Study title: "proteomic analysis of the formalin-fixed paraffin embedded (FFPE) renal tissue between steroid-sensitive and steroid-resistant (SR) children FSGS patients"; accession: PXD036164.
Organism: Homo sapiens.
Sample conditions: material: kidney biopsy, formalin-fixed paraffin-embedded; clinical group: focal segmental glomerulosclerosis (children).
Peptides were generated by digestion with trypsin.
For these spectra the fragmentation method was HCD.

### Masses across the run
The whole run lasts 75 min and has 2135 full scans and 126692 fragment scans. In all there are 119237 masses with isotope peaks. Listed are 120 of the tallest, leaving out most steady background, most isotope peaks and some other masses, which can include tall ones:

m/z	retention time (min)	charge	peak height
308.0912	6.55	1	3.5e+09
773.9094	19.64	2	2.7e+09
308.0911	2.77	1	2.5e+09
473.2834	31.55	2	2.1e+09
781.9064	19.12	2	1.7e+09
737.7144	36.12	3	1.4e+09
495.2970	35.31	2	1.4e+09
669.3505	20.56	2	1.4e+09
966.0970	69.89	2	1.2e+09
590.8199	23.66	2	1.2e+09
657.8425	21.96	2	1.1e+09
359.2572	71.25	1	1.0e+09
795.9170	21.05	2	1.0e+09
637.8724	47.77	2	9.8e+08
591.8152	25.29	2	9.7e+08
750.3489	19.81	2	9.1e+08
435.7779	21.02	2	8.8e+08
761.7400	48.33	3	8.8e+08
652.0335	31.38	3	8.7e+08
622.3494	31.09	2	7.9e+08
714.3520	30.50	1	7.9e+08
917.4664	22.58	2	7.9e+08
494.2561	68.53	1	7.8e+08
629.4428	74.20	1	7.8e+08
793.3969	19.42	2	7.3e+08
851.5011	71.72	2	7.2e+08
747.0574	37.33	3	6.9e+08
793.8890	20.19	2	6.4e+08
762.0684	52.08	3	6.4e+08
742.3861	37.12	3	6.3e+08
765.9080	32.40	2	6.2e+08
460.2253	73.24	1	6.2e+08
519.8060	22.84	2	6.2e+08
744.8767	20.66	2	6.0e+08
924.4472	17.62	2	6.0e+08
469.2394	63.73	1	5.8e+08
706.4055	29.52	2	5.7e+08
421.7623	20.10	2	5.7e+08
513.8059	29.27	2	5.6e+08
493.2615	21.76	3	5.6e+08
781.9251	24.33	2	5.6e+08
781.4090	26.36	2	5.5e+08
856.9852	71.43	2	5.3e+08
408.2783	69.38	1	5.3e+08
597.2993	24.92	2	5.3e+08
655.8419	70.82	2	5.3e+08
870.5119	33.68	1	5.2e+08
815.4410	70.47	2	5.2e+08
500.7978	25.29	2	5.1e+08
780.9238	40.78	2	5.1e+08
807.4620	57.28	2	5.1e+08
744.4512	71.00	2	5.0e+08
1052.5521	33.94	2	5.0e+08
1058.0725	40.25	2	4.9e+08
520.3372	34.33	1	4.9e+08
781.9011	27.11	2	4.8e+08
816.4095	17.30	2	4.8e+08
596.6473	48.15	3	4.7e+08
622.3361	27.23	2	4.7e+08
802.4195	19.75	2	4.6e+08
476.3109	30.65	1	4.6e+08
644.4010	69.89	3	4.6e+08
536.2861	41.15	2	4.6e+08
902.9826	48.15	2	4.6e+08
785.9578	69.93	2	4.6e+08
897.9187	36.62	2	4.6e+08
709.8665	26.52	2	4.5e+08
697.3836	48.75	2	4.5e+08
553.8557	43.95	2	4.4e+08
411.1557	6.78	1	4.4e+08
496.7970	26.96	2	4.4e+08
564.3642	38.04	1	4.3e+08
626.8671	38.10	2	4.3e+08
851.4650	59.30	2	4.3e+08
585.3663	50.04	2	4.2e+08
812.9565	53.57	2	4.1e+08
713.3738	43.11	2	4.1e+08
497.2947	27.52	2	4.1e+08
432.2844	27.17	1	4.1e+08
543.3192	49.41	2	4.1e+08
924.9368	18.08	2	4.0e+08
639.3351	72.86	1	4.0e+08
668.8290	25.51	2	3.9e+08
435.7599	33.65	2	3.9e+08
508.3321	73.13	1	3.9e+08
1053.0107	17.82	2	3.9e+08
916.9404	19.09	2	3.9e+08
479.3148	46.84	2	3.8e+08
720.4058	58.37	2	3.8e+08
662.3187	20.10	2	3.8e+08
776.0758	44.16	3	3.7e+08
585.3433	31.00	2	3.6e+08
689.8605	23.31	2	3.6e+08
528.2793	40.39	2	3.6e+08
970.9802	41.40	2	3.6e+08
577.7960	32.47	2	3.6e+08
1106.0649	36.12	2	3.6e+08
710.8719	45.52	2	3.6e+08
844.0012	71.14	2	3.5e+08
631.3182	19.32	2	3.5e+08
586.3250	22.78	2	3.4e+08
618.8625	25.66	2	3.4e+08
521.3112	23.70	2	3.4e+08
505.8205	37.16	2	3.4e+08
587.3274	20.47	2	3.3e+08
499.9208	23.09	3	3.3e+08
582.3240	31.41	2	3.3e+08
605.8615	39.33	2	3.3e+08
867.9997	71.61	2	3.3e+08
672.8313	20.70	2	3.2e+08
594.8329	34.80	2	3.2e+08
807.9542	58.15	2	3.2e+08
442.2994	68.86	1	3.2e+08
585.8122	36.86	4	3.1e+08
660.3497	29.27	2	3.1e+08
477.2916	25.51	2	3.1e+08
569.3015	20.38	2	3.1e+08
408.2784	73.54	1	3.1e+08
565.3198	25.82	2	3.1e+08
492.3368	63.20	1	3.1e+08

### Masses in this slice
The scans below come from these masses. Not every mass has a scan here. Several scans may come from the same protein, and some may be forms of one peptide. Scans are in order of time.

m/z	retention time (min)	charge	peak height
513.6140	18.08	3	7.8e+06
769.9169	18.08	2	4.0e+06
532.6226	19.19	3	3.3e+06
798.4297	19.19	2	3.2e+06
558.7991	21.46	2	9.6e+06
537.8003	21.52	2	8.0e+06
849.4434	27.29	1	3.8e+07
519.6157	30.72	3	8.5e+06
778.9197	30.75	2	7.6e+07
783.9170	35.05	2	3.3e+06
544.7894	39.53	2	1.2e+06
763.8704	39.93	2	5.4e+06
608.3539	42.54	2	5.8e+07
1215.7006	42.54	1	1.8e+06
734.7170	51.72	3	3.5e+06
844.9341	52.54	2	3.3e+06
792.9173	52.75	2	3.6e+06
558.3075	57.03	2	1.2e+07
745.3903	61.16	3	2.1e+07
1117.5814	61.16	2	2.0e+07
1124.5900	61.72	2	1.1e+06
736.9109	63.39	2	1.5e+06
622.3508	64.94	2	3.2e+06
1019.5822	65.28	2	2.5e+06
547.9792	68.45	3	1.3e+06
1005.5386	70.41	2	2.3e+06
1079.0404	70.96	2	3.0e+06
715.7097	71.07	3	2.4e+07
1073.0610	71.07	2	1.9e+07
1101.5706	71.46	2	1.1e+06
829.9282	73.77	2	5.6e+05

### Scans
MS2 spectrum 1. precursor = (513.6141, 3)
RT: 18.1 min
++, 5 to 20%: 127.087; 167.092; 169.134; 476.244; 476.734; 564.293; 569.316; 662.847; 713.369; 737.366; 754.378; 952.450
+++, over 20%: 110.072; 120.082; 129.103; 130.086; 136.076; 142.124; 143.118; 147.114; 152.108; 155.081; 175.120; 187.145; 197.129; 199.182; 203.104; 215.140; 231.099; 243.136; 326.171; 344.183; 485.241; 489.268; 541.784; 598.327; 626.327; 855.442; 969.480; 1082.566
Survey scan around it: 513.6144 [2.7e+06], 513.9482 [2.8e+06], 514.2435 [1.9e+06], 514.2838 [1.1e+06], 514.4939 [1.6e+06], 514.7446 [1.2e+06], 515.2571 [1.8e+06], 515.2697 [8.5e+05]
Assignment: LTEIINTQHENVK, secure
Source protein: Glycerol-3-phosphate dehydrogenase [NAD(+)], cytoplasmic (GPD1, P21695)
Assignments:
  110.072 imm H
  129.103 y1-H2O+
  130.086 y1-NH3+
  147.114 y1+
  187.145 a2+
  197.129 b2-H2O+
  203.104 TE-CO internal
  215.140 b2+
  231.099 TE internal
  243.136 EI internal
  326.171 b3-H2O+
  344.183 b3+
  476.244 y8-H2O++
  476.734 y8-NH3++
  485.241 y8++
  489.268 y4+
  541.784 y9++
  598.327 y10++
  626.327 y5+
  662.847 y11++
  713.369 y12++
  737.366 y6-NH3+
  754.378 y6+
  855.442 y7+
  952.450 y8-NH3+
  969.480 y8+
  1082.566 y9+

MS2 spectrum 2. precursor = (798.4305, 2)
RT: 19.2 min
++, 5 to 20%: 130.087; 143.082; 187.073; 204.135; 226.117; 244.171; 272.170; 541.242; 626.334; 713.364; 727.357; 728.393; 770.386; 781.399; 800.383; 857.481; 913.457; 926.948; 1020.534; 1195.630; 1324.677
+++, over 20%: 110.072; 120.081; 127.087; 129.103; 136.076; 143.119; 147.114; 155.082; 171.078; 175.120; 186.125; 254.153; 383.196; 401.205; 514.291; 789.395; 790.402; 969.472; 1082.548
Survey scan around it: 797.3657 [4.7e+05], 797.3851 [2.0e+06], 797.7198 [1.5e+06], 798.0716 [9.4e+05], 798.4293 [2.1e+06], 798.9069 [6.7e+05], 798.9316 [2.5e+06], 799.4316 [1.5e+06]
Against scan 1, this peptide measures about 57.03 Da heavier. Shared peaks include scan 1's y1+, y5+, y8+, y9+ and y12++. Shifted by that mass: that scan's b3+ to 401.205.
Assignment: [+57.0215]-LTEIINTQHENVK, probable
Source protein: Glycerol-3-phosphate dehydrogenase [NAD(+)], cytoplasmic (GPD1, P21695)
Assignments:
  110.072 imm H
  129.103 y1-H2O+
  130.087 y1-NH3+
  143.119 a1+
  147.114 y1+
  254.153 b2-H2O+
  383.196 b3-H2O+
  401.205 b3+
  514.291 b4+
  626.334 y5+
  713.364 y12++
  969.472 y8+
  1082.548 y9+
  1195.630 y10+
  1324.677 y11+

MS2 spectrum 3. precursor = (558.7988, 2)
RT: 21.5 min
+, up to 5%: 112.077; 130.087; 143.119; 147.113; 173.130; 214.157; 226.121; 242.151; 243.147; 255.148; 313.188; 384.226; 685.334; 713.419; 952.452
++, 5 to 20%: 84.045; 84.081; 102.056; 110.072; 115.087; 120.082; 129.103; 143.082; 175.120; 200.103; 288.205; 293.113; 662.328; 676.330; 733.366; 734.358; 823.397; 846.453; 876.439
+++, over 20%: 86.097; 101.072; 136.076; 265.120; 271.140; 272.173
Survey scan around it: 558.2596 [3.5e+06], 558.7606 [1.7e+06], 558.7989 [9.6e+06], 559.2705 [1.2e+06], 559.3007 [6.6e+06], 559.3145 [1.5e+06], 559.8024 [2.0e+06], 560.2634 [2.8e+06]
Assignment: AAQLAQFDPR, secure
Source protein: Glycerol-3-phosphate dehydrogenase [NAD(+)], cytoplasmic (GPD1, P21695)
Assignments:
  84.045 imm Q-NH3
  86.097 imm L/I
  101.072 imm Q
  115.087 a2+
  120.082 imm F
  143.082 b2+
  175.120 y1+
  200.103 AQ internal
  214.157 QL-CO internal
  242.151 QL internal
  243.147 a3+
  255.148 y2-NH3+
  271.140 b3+
  272.173 y2+
  313.188 AQL internal
  384.226 b4+
  662.328 y5+
  733.366 y6+
  846.453 y7+

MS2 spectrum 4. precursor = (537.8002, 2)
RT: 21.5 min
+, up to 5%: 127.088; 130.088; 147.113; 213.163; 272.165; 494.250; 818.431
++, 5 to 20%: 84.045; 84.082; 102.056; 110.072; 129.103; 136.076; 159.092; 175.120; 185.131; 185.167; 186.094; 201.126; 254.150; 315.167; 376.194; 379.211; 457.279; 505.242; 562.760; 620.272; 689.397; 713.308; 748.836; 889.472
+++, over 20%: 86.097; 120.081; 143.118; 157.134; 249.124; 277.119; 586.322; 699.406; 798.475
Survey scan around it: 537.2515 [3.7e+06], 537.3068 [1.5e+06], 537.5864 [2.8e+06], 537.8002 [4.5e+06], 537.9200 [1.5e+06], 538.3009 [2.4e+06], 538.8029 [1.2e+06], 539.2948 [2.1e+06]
Assignment: FEVIEK[+14.0157]PQA, probable
Source protein: ATP synthase peripheral stalk subunit F6, mitochondrial (ATP5PF, P18859)
Assignments:
  84.045 imm E-H2O
  86.097 imm L/I
  102.056 imm E
  120.081 imm F
  249.124 a2+
  277.119 b2+
  315.167 y3+
  457.279 y4+
  586.322 y5+
  699.406 y6+
  798.475 y7+

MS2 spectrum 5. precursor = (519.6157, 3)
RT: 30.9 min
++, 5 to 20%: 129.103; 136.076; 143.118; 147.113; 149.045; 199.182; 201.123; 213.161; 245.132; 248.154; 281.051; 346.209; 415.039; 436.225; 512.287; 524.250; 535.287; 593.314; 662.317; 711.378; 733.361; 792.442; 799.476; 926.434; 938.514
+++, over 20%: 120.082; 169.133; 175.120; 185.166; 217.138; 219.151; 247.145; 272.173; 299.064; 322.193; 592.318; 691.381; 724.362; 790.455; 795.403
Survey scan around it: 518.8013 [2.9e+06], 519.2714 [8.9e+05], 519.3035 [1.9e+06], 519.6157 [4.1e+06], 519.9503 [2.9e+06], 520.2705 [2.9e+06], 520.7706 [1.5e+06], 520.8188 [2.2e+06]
Relative to scan 3, this peptide measures about 440.24 Da heavier. The peaks in common include that scan's y1+, y2+ and y6+. Shifted by that mass: scan 3's b3+ to 711.378 (b8+ here).
Assignment: IVGGNAAQLAQFDPR, secure
Source protein: Glycerol-3-phosphate dehydrogenase [NAD(+)], cytoplasmic (GPD1, P21695)
Assignments:
  120.082 imm F
  175.120 y1+
  185.166 a2+
  213.161 b2+
  272.173 y2+
  512.287 b6+
  711.378 b8+
  733.361 y6+
Another precursor seems to contribute: VFVVGVGMTK (2+), giving y1+ 147.113, b2+ 247.145, y4+ 436.225, y6+ 592.318, y7+ 691.381, y8+ 790.455

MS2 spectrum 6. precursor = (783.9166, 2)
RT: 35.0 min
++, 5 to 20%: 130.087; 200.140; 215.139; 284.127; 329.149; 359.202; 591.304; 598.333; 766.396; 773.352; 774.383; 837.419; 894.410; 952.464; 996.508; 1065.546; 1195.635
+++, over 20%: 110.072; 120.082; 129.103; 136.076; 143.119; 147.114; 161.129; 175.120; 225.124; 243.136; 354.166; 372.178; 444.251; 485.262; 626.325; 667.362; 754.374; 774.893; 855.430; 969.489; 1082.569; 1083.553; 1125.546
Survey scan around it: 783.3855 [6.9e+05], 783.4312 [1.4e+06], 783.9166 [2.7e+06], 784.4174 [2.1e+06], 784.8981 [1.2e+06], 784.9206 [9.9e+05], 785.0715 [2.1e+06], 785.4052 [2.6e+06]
Against scan 1, this peptide measures about 28.00 Da heavier. Recurring here: that scan's y1+, y5+, y6+, y7+, y8+, y9+ and y10++. Shifted by that mass: scan 1's b2+ to 243.136, b3+ to 372.178.
Assignment: [+27.9949]-LTEIINTQHENVK, probable
Source protein: Glycerol-3-phosphate dehydrogenase [NAD(+)], cytoplasmic (GPD1, P21695)
Assignments:
  110.072 imm H
  129.103 y1-H2O+
  130.087 y1-NH3+
  147.114 y1+
  215.139 a2+
  225.124 b2-H2O+
  243.136 b2+
  354.166 b3-H2O+
  372.178 b3+
  485.262 b4+
  598.333 y10++
  626.325 y5+
  754.374 y6+
  774.893 precursor-H2O++
  837.419 y7-H2O+
  855.430 y7+
  952.464 y8-NH3+
  969.489 y8+
  1065.546 y9-NH3+
  1082.569 y9+
  1195.635 y10+

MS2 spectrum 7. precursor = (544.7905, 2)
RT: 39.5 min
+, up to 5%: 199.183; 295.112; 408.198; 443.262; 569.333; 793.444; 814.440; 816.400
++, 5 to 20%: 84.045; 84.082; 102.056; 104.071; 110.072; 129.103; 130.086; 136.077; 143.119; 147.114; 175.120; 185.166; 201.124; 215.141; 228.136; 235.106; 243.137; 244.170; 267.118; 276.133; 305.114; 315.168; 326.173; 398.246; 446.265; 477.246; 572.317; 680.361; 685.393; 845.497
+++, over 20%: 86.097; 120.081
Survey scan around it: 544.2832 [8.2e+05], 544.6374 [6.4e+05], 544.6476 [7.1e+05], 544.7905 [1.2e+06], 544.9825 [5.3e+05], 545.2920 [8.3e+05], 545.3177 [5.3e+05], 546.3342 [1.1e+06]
Assignment: [+27.9949]-FEVIEKPQA, favoured
Source protein: ATP synthase peripheral stalk subunit F6, mitochondrial (ATP5PF, P18859), if the peptide is right
Assignments:
  84.045 imm E-H2O
  84.082 imm K-NH3
  86.097 imm L/I
  102.056 imm E
  120.081 imm F
  305.114 b2+
  315.168 y3+
  443.262 y4+
  685.393 y6+

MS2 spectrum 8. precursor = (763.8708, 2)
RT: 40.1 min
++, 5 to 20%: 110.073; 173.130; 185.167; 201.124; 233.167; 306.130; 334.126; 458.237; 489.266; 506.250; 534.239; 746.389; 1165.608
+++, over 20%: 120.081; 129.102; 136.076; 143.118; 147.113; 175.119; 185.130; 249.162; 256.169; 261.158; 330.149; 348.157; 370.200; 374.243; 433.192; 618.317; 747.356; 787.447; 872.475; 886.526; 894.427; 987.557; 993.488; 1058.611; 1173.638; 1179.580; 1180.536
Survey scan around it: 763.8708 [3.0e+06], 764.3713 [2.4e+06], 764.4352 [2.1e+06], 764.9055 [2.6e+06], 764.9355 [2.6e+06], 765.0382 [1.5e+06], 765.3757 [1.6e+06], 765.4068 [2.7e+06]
Assignment: VTM[+15.9949]WVFEEDIGGK, secure
Source protein: Glycerol-3-phosphate dehydrogenase [NAD(+)], cytoplasmic (GPD1, P21695)
Assignments:
  120.081 imm F
  129.102 y1-H2O+
  147.113 y1+
  173.130 a2+
  201.124 b2+
  261.158 y3+
  306.130 M[+15.9949]W-CO internal
  330.149 b3-H2O+
  334.126 M[+15.9949]W internal
  348.157 b3+
  374.243 y4+
  433.192 M[+15.9949]WV internal
  489.266 y5+
  534.239 b4+
  618.317 y6+
  747.356 y7+
  894.427 y8+
  993.488 y9+
  1179.580 y10+

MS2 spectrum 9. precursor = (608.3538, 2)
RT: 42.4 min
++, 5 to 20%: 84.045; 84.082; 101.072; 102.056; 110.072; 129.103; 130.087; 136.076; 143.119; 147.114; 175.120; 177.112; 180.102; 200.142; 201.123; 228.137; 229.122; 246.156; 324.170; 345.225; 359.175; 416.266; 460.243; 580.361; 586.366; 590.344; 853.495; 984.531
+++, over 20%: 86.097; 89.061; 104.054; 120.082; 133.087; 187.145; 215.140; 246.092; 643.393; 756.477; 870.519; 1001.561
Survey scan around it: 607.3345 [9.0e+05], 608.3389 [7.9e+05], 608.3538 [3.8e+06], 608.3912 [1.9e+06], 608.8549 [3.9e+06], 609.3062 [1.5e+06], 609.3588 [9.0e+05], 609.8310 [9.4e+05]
Assignment: TLMNLGGLAVAR, secure
Source protein: Transgelin-2 (TAGLN2, P37802)
Assignments:
  86.097 imm L/I
  104.054 imm M
  175.120 y1+
  187.145 a2+
  200.142 NL-CO internal
  215.140 b2+
  228.137 NL internal
  246.092 MN internal
  246.156 y2+
  345.225 y3+
  359.175 LMN internal
  416.266 y4+
  586.366 y6+
  643.393 y7+
  756.477 y8+
  853.495 y9-NH3+
  870.519 y9+
  984.531 y10-NH3+
  1001.561 y10+

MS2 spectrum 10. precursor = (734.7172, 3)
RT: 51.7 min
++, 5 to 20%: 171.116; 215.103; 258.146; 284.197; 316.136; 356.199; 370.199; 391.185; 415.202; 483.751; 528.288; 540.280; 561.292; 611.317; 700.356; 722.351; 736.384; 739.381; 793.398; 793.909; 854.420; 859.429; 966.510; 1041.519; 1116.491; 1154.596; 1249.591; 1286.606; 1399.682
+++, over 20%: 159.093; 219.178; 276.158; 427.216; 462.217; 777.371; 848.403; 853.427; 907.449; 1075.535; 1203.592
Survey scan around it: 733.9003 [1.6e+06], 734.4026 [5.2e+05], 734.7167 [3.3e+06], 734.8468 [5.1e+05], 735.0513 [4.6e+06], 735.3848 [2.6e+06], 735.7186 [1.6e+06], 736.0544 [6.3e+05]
Assignment: unknown

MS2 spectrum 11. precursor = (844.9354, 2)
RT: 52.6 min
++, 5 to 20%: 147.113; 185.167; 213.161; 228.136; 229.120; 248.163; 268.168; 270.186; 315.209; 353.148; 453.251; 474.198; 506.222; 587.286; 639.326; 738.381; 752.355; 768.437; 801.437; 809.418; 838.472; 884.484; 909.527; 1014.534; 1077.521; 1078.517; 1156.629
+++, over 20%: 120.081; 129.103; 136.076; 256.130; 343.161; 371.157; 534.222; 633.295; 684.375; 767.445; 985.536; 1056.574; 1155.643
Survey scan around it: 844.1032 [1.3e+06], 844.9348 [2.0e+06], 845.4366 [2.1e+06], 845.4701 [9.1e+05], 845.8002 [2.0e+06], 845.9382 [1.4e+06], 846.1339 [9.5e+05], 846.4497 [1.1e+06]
Assignment: [+27.9949]-NLDYVATSIHEAVTK, probable
Source protein: Aspartate aminotransferase, cytoplasmic (GOT1, P17174)
Assignments:
  129.103 y1-H2O+
  136.076 imm Y
  147.113 y1+
  228.136 a2+
  229.120 LD internal
  248.163 y2+
  256.130 b2+
  343.161 a3+
  353.148 b3-H2O+
  371.157 b3+
  534.222 b4+
  633.295 b5+
  684.375 y6+
  884.484 y8+
  985.536 y9+
  1056.574 y10+
  1155.643 y11+

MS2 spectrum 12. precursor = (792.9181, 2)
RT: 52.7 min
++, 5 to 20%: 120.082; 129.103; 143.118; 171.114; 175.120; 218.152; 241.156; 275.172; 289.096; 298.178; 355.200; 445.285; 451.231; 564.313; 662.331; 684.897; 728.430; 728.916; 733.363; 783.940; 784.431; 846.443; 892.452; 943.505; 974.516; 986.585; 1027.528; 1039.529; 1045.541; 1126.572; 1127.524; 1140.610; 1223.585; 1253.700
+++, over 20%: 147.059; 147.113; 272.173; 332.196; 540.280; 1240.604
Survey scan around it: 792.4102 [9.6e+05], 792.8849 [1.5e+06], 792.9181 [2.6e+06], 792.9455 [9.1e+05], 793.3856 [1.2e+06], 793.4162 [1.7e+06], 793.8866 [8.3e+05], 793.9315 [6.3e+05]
Against scan 5, this peptide measures about 28.00 Da heavier. Recurring here: scan 5's y1+, y2+ and y6+. Moved by the same mass: scan 5's b2+ to 241.156, b6+ to 540.280.
Assignment: [+27.9949]-IVGGNAAQLAQFDPR, probable
Source protein: Glycerol-3-phosphate dehydrogenase [NAD(+)], cytoplasmic (GPD1, P21695)
Assignments:
  120.082 imm F
  175.120 y1+
  241.156 b2+
  272.173 y2+
  298.178 b3+
  355.200 b4+
  451.231 b5-H2O+
  540.280 b6+
  662.331 y5+
  733.363 y6+
  974.516 y8+
  1045.541 y9+

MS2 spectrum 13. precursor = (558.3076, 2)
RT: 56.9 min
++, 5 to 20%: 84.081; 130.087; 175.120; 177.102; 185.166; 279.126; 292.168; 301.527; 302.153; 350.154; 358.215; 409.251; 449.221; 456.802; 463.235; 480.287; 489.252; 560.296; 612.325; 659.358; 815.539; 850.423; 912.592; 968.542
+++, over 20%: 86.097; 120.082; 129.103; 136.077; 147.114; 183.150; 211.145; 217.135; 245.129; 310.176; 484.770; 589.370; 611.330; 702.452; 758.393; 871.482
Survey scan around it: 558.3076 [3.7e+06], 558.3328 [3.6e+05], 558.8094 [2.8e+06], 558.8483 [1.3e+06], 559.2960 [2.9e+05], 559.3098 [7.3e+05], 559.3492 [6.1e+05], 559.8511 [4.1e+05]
Assignment: FPLFMAVYK, secure
Source protein: Glycerol-3-phosphate dehydrogenase [NAD(+)], cytoplasmic (GPD1, P21695)
Assignments:
  84.081 imm K-NH3
  86.097 imm L/I
  120.082 imm F
  129.103 y1-H2O+
  130.087 y1-NH3+
  136.077 imm Y
  147.114 y1+
  183.150 PL-CO internal
  211.145 PL internal
  217.135 a2+
  245.129 b2+
  292.168 y2-H2O+
  302.153 MAV internal
  310.176 y2+
  350.154 FMA internal
  358.215 b3+
  409.251 y3+
  480.287 y4+
  484.770 y8++
  560.296 PLFMA internal
  611.330 y5+
  758.393 y6+
  871.482 y7+
  968.542 y8+

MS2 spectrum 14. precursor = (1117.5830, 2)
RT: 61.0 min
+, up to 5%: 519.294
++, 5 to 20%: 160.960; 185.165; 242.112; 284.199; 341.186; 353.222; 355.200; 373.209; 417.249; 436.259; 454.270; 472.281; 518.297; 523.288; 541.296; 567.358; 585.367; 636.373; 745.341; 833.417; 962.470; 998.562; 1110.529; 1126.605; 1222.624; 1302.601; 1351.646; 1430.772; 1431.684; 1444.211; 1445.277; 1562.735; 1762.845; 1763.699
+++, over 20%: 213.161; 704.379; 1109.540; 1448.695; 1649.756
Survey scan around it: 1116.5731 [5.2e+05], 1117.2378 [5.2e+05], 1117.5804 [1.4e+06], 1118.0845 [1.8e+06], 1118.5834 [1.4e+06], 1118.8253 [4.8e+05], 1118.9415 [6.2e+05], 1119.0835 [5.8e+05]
Assignment: IVASTLSNPELFEEWTGNVK, secure
Source protein: Aspartate aminotransferase, cytoplasmic (GOT1, P17174)
Assignments:
  185.165 a2+
  213.161 b2+
  284.199 b3+
  353.222 b4-H2O+
  373.209 ASTL internal
  417.249 y4+
  454.270 b5-H2O+
  472.281 b5+
  518.297 y5+
  567.358 b6-H2O+
  585.367 b6+
  704.379 y6+
  745.341 PELFEE internal
  833.417 y7+
  962.470 y8+
  1109.540 y9+
  1222.624 y10+
  1351.646 y11+
  1431.684 y12-NH3+
  1448.695 y12+
  1562.735 y13+
  1649.756 y14+
  1762.845 y15+

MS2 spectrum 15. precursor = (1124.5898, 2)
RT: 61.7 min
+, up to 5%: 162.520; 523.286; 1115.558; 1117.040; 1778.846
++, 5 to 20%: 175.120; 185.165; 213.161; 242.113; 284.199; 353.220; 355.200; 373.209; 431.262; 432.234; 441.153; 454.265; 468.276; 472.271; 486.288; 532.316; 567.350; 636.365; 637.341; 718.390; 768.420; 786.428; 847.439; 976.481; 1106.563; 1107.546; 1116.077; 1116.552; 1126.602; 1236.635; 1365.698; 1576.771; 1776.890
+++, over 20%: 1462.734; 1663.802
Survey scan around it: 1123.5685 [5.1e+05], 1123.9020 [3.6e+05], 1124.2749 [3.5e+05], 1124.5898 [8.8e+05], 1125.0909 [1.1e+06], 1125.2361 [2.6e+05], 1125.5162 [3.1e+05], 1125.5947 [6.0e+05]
Assignment: no reliable match

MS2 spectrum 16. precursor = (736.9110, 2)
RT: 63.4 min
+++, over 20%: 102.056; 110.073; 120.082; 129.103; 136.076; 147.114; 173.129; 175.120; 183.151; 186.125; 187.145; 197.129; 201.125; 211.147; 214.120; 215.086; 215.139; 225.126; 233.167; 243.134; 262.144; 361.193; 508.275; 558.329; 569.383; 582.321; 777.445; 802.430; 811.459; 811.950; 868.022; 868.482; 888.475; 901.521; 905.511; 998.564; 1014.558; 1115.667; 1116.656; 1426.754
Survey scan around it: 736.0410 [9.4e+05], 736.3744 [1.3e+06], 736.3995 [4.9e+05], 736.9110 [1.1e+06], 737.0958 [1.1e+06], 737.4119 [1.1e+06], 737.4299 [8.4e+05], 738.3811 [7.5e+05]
Assignment: ELDPIQK[+27.9949]LFVDK, probable
Source protein: ATP synthase peripheral stalk subunit F6, mitochondrial (ATP5PF, P18859)
Assignments:
  102.056 a1+
  120.082 imm F
  129.103 y1-H2O+
  147.114 y1+
  215.139 a2+
  225.126 b2-H2O+
  243.134 b2+
  262.144 y2+
  508.275 y4+
  558.329 y9++
  777.445 y6+
  888.475 y7-NH3+
  905.511 y7+
  1115.667 y9+

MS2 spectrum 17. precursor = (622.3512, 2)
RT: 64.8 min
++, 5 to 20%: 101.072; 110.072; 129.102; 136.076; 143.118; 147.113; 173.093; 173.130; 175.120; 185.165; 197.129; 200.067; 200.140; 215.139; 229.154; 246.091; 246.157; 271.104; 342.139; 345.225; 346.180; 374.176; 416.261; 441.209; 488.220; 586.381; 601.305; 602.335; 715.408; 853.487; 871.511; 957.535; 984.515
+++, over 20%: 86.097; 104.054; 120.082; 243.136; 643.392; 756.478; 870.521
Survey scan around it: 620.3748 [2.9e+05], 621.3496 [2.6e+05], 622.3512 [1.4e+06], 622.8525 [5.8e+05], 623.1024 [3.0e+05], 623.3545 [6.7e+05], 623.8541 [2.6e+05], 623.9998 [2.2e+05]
Relative to scan 9, this peptide measures about 27.99 Da heavier. The peaks in common include that scan's y1+, y2+, y3+, y4+, y7+, y8+ and y9+. Shifted by that mass: that scan's b2+ to 243.136.
Assignment: [+27.9949]-TLMNLGGLAVAR, probable
Source protein: Transgelin-2 (TAGLN2, P37802)
Assignments:
  86.097 imm L/I
  104.054 imm M
  175.120 y1+
  215.139 a2+
  243.136 b2+
  246.091 MN internal
  246.157 y2+
  345.225 y3+
  346.180 a3+
  374.176 b3+
  416.261 y4+
  488.220 b4+
  601.305 b5+
  643.392 y7+
  756.478 y8+
  853.487 y9-NH3+
  870.521 y9+

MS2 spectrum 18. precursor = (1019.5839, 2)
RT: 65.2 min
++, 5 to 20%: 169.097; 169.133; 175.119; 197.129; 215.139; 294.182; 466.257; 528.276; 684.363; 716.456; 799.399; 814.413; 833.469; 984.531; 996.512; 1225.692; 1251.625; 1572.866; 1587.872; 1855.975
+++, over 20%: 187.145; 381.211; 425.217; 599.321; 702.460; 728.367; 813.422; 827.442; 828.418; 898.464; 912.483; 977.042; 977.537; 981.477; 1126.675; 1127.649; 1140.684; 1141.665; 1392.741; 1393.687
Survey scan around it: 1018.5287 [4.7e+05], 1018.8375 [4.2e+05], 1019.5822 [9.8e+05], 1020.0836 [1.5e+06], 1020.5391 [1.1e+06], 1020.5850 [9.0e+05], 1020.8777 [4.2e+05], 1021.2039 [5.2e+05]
Assignment: no confident match

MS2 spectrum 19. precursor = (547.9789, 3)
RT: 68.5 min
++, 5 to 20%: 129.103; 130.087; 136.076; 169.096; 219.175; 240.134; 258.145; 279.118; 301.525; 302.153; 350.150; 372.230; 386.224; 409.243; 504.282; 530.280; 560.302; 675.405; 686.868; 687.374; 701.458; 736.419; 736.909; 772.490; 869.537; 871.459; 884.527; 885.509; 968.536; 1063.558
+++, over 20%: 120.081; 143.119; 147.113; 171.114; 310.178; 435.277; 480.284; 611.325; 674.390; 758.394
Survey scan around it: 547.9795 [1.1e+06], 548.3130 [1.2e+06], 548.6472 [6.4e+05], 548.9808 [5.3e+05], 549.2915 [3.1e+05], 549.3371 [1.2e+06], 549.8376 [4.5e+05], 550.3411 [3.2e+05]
Relative to scan 13, this peptide measures about 526.31 Da heavier. The peaks in common include that scan's y1+, y2+, y3+, y4+, y5+, y6+ and y8+. Moved by the same mass: scan 13's b3+ to 884.527 (b8+ here).
Assignment: GLVDK[+14.0157]FPLFMAVYK, favoured / GLVD[+14.0157]KFPLFMAVYK, outside chance
Positional isomers that this scan does not fully resolve.
Source protein: Glycerol-3-phosphate dehydrogenase [NAD(+)], cytoplasmic (GPD1, P21695)
Assignments, taking the likeliest candidate:
  120.081 imm F
  129.103 y1-H2O+
  130.087 y1-NH3+
  136.076 imm Y
  143.119 a2+
  147.113 y1+
  171.114 b2+
  258.145 DK[+14.0157] internal
  279.118 FM internal
  302.153 MAV internal
  310.178 y2+
  386.224 b7++
  409.243 y3+
  480.284 y4+
  504.282 VDK[+14.0157]F internal
  611.325 y5+
  674.390 b6+
  686.868 y11++
  687.374 y11++ M+1
  758.394 y6+
  884.527 b8+
  968.536 y8+

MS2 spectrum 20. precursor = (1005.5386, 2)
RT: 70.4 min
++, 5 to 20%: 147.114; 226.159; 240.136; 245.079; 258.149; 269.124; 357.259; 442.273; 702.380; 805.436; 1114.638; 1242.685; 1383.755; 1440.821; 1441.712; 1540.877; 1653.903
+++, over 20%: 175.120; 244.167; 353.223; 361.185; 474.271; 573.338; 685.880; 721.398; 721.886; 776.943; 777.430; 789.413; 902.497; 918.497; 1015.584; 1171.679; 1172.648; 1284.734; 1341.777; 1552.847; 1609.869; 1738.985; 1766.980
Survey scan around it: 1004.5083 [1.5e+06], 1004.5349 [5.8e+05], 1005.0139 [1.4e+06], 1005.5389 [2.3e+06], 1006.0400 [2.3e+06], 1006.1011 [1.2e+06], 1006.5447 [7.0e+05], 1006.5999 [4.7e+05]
Assignment: GVDEGPNGLK[+27.9949]LISEVIGER, probable
Source protein: Glycerol-3-phosphate dehydrogenase [NAD(+)], cytoplasmic (GPD1, P21695)
Assignments:
  175.120 y1+
  245.079 DE internal
  269.124 GPN internal
  361.185 y3+
  474.271 y4+
  573.338 y5+
  702.380 y6+
  776.943 y14++
  789.413 y7+
  902.497 y8+
  1015.584 y9+
  1171.679 y10+
  1341.777 y12+

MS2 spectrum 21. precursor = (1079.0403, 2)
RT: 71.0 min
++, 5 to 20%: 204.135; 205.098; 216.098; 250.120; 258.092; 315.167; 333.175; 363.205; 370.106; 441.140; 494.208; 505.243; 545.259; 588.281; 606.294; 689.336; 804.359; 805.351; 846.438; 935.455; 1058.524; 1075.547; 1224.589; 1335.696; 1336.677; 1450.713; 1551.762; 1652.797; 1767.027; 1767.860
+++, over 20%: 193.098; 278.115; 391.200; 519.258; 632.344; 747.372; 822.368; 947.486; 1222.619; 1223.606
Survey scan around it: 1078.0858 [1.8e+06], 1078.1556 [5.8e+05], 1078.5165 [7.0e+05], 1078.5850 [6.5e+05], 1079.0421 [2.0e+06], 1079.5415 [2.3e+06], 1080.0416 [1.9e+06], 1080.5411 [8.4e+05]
Assignment: [+57.0215]-YGINTTDIFQTVDLWEGK, favoured
Source protein: Transgelin-2 (TAGLN2, P37802), if the peptide is right
Assignments:
  193.098 a1+
  204.135 y2+
  216.098 NT internal
  250.120 a2+
  278.115 b2+
  315.167 y3-H2O+
  333.175 y3+
  363.205 a3+
  391.200 b3+
  505.243 b4+
  519.258 y4+
  588.281 b5-H2O+
  606.294 b5+
  632.344 y5+
  689.336 b6-H2O+
  747.372 y6+
  804.359 b7-H2O+
  822.368 b7+
  846.438 y7+
  935.455 b8+
  947.486 y8+
  1058.524 y9-NH3+
  1075.547 y9+
  1222.619 y10+
  1335.696 y11+
  1450.713 y12+
  1551.762 y13+

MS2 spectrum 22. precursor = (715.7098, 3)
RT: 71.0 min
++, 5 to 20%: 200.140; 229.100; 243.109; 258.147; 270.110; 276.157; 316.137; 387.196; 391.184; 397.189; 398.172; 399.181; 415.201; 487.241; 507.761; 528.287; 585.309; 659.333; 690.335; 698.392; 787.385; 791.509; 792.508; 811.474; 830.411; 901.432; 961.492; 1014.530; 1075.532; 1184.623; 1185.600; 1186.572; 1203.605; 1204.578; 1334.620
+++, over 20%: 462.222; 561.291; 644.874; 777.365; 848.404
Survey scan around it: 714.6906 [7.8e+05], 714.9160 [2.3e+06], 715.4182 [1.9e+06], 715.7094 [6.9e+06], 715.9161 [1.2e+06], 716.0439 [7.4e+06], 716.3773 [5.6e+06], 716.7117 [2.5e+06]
Assignment: LGIPMSVLMGANIASEVADEK, secure
Source protein: Glycerol-3-phosphate dehydrogenase [NAD(+)], cytoplasmic (GPD1, P21695)
Assignments:
  229.100 PM internal
  243.109 GAN internal
  258.147 y2-H2O+
  276.157 y2+
  391.184 y3+
  415.201 PMSV internal
  462.222 y4+
  528.287 PMSVL internal
  561.291 y5+
  659.333 PMSVLM internal
  690.335 y6+
  698.392 b7+
  777.365 y7+
  811.474 b8+
  848.404 y8+
  961.492 y9+
  1075.532 y10+
  1184.623 b12+
  1186.572 y12-NH3+
  1334.620 y13+

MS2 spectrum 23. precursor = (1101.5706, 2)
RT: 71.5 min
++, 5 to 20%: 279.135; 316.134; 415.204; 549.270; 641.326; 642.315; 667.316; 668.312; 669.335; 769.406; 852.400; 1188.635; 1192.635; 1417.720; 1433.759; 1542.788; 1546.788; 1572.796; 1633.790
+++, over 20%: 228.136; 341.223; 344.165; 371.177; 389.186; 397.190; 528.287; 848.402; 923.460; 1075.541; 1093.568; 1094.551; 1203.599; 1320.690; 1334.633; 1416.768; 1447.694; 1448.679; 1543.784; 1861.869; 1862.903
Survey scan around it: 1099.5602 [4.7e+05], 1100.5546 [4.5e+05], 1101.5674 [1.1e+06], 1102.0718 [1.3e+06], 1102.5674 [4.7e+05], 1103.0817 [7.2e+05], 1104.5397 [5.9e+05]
Assignment: [+57.0215]-LGIPMSVLMGANIASEVADEK, outside chance
Source protein: Glycerol-3-phosphate dehydrogenase [NAD(+)], cytoplasmic (GPD1, P21695), if the peptide is right
Assignments:
  228.136 b2+
  316.134 PMS internal
  341.223 b3+
  415.204 PMSV internal
  528.287 PMSVL internal
  848.402 y8+
  1075.541 y10+
  1203.599 y12+
  1334.633 y13+
  1447.694 y14+
  1546.788 y15+
  1633.790 y16+
  1861.869 y18+

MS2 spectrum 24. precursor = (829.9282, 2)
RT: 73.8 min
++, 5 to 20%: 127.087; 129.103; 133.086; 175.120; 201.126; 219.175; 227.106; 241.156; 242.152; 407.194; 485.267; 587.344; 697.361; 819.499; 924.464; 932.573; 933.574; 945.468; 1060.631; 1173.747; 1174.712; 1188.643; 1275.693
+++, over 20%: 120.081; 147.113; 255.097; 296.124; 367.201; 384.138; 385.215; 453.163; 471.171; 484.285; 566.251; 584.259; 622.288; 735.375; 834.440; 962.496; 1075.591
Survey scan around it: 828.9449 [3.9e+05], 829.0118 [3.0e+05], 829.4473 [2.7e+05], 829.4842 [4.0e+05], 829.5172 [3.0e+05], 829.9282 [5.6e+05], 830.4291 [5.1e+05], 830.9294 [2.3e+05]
Assignment: [+27.9949]-EPESILQVLSQMEK, probable
Source protein: Aspartate aminotransferase, cytoplasmic (GOT1, P17174)
Assignments:
  129.103 y1-H2O+
  147.113 y1+
  227.106 a2+
  255.097 b2+
  384.138 b3+
  407.194 y3+
  453.163 b4-H2O+
  471.171 b4+
  566.251 b5-H2O+
  584.259 b5+
  622.288 y5+
  735.375 y6+
  834.440 y7+
  924.464 b8+
  945.468 y8-NH3+
  962.496 y8+
  1075.591 y9+
  1188.643 y10+
  1275.693 y11+

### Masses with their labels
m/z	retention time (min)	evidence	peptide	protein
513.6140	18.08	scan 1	LTEIINTQHENVK	GPD1
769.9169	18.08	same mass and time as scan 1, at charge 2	LTEIINTQHENVK	GPD1
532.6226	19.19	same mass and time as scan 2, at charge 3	[+57.0215]-LTEIINTQHENVK	GPD1
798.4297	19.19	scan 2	[+57.0215]-LTEIINTQHENVK	GPD1
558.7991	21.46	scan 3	AAQLAQFDPR	GPD1
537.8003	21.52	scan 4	FEVIEK[+14.0157]PQA	ATP5PF
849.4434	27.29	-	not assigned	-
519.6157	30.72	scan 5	IVGGNAAQLAQFDPR	GPD1
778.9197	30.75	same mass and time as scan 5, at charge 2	IVGGNAAQLAQFDPR	GPD1
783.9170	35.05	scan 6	[+27.9949]-LTEIINTQHENVK	GPD1
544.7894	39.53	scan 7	[+27.9949]-FEVIEKPQA (uncertain)	ATP5PF, if the peptide is right
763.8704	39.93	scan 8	VTM[+15.9949]WVFEEDIGGK	GPD1
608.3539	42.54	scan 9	TLMNLGGLAVAR	TAGLN2
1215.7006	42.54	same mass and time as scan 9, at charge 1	TLMNLGGLAVAR	TAGLN2
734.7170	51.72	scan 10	not assigned	-
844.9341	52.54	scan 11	[+27.9949]-NLDYVATSIHEAVTK	GOT1
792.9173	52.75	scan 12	[+27.9949]-IVGGNAAQLAQFDPR	GPD1
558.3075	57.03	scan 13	FPLFMAVYK	GPD1
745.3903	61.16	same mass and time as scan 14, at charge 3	IVASTLSNPELFEEWTGNVK	GOT1
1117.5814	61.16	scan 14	IVASTLSNPELFEEWTGNVK	GOT1
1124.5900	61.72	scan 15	not assigned	-
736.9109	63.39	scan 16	ELDPIQK[+27.9949]LFVDK	ATP5PF
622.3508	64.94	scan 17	[+27.9949]-TLMNLGGLAVAR	TAGLN2
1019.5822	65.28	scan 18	not assigned	-
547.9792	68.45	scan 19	GLVDK[+14.0157]FPLFMAVYK (site uncertain)	GPD1
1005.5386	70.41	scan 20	GVDEGPNGLK[+27.9949]LISEVIGER	GPD1
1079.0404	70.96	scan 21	[+57.0215]-YGINTTDIFQTVDLWEGK (uncertain)	TAGLN2, if the peptide is right
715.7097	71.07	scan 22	LGIPMSVLMGANIASEVADEK	GPD1
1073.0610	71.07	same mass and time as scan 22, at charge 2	LGIPMSVLMGANIASEVADEK	GPD1
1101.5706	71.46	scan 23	[+57.0215]-LGIPMSVLMGANIASEVADEK (only a guess)	GPD1, if the peptide is right
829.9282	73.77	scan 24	[+27.9949]-EPESILQVLSQMEK	GOT1

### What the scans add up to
- Scans 1, 2, 3, 5, 6, 8, 12, 13, 19, 20 and 22: 8 peptides of Glycerol-3-phosphate dehydrogenase [NAD(+)], cytoplasmic (GPD1, P21695). These scans cover residues 21-48, 50-62, 121-160 and 314-327 of its 349 residues. Scan 23 may belong here too.
- Scans 4 and 16: 2 peptides of ATP synthase peripheral stalk subunit F6, mitochondrial (ATP5PF, P18859). These scans cover residues 35-46 and 100-108 of its 108 residues. Scan 7 may belong here too.
- Scans 11, 14 and 24: 3 peptides of Aspartate aminotransferase, cytoplasmic (GOT1, P17174). These scans cover residues 277-290, 306-325 and 397-411 of its 413 residues.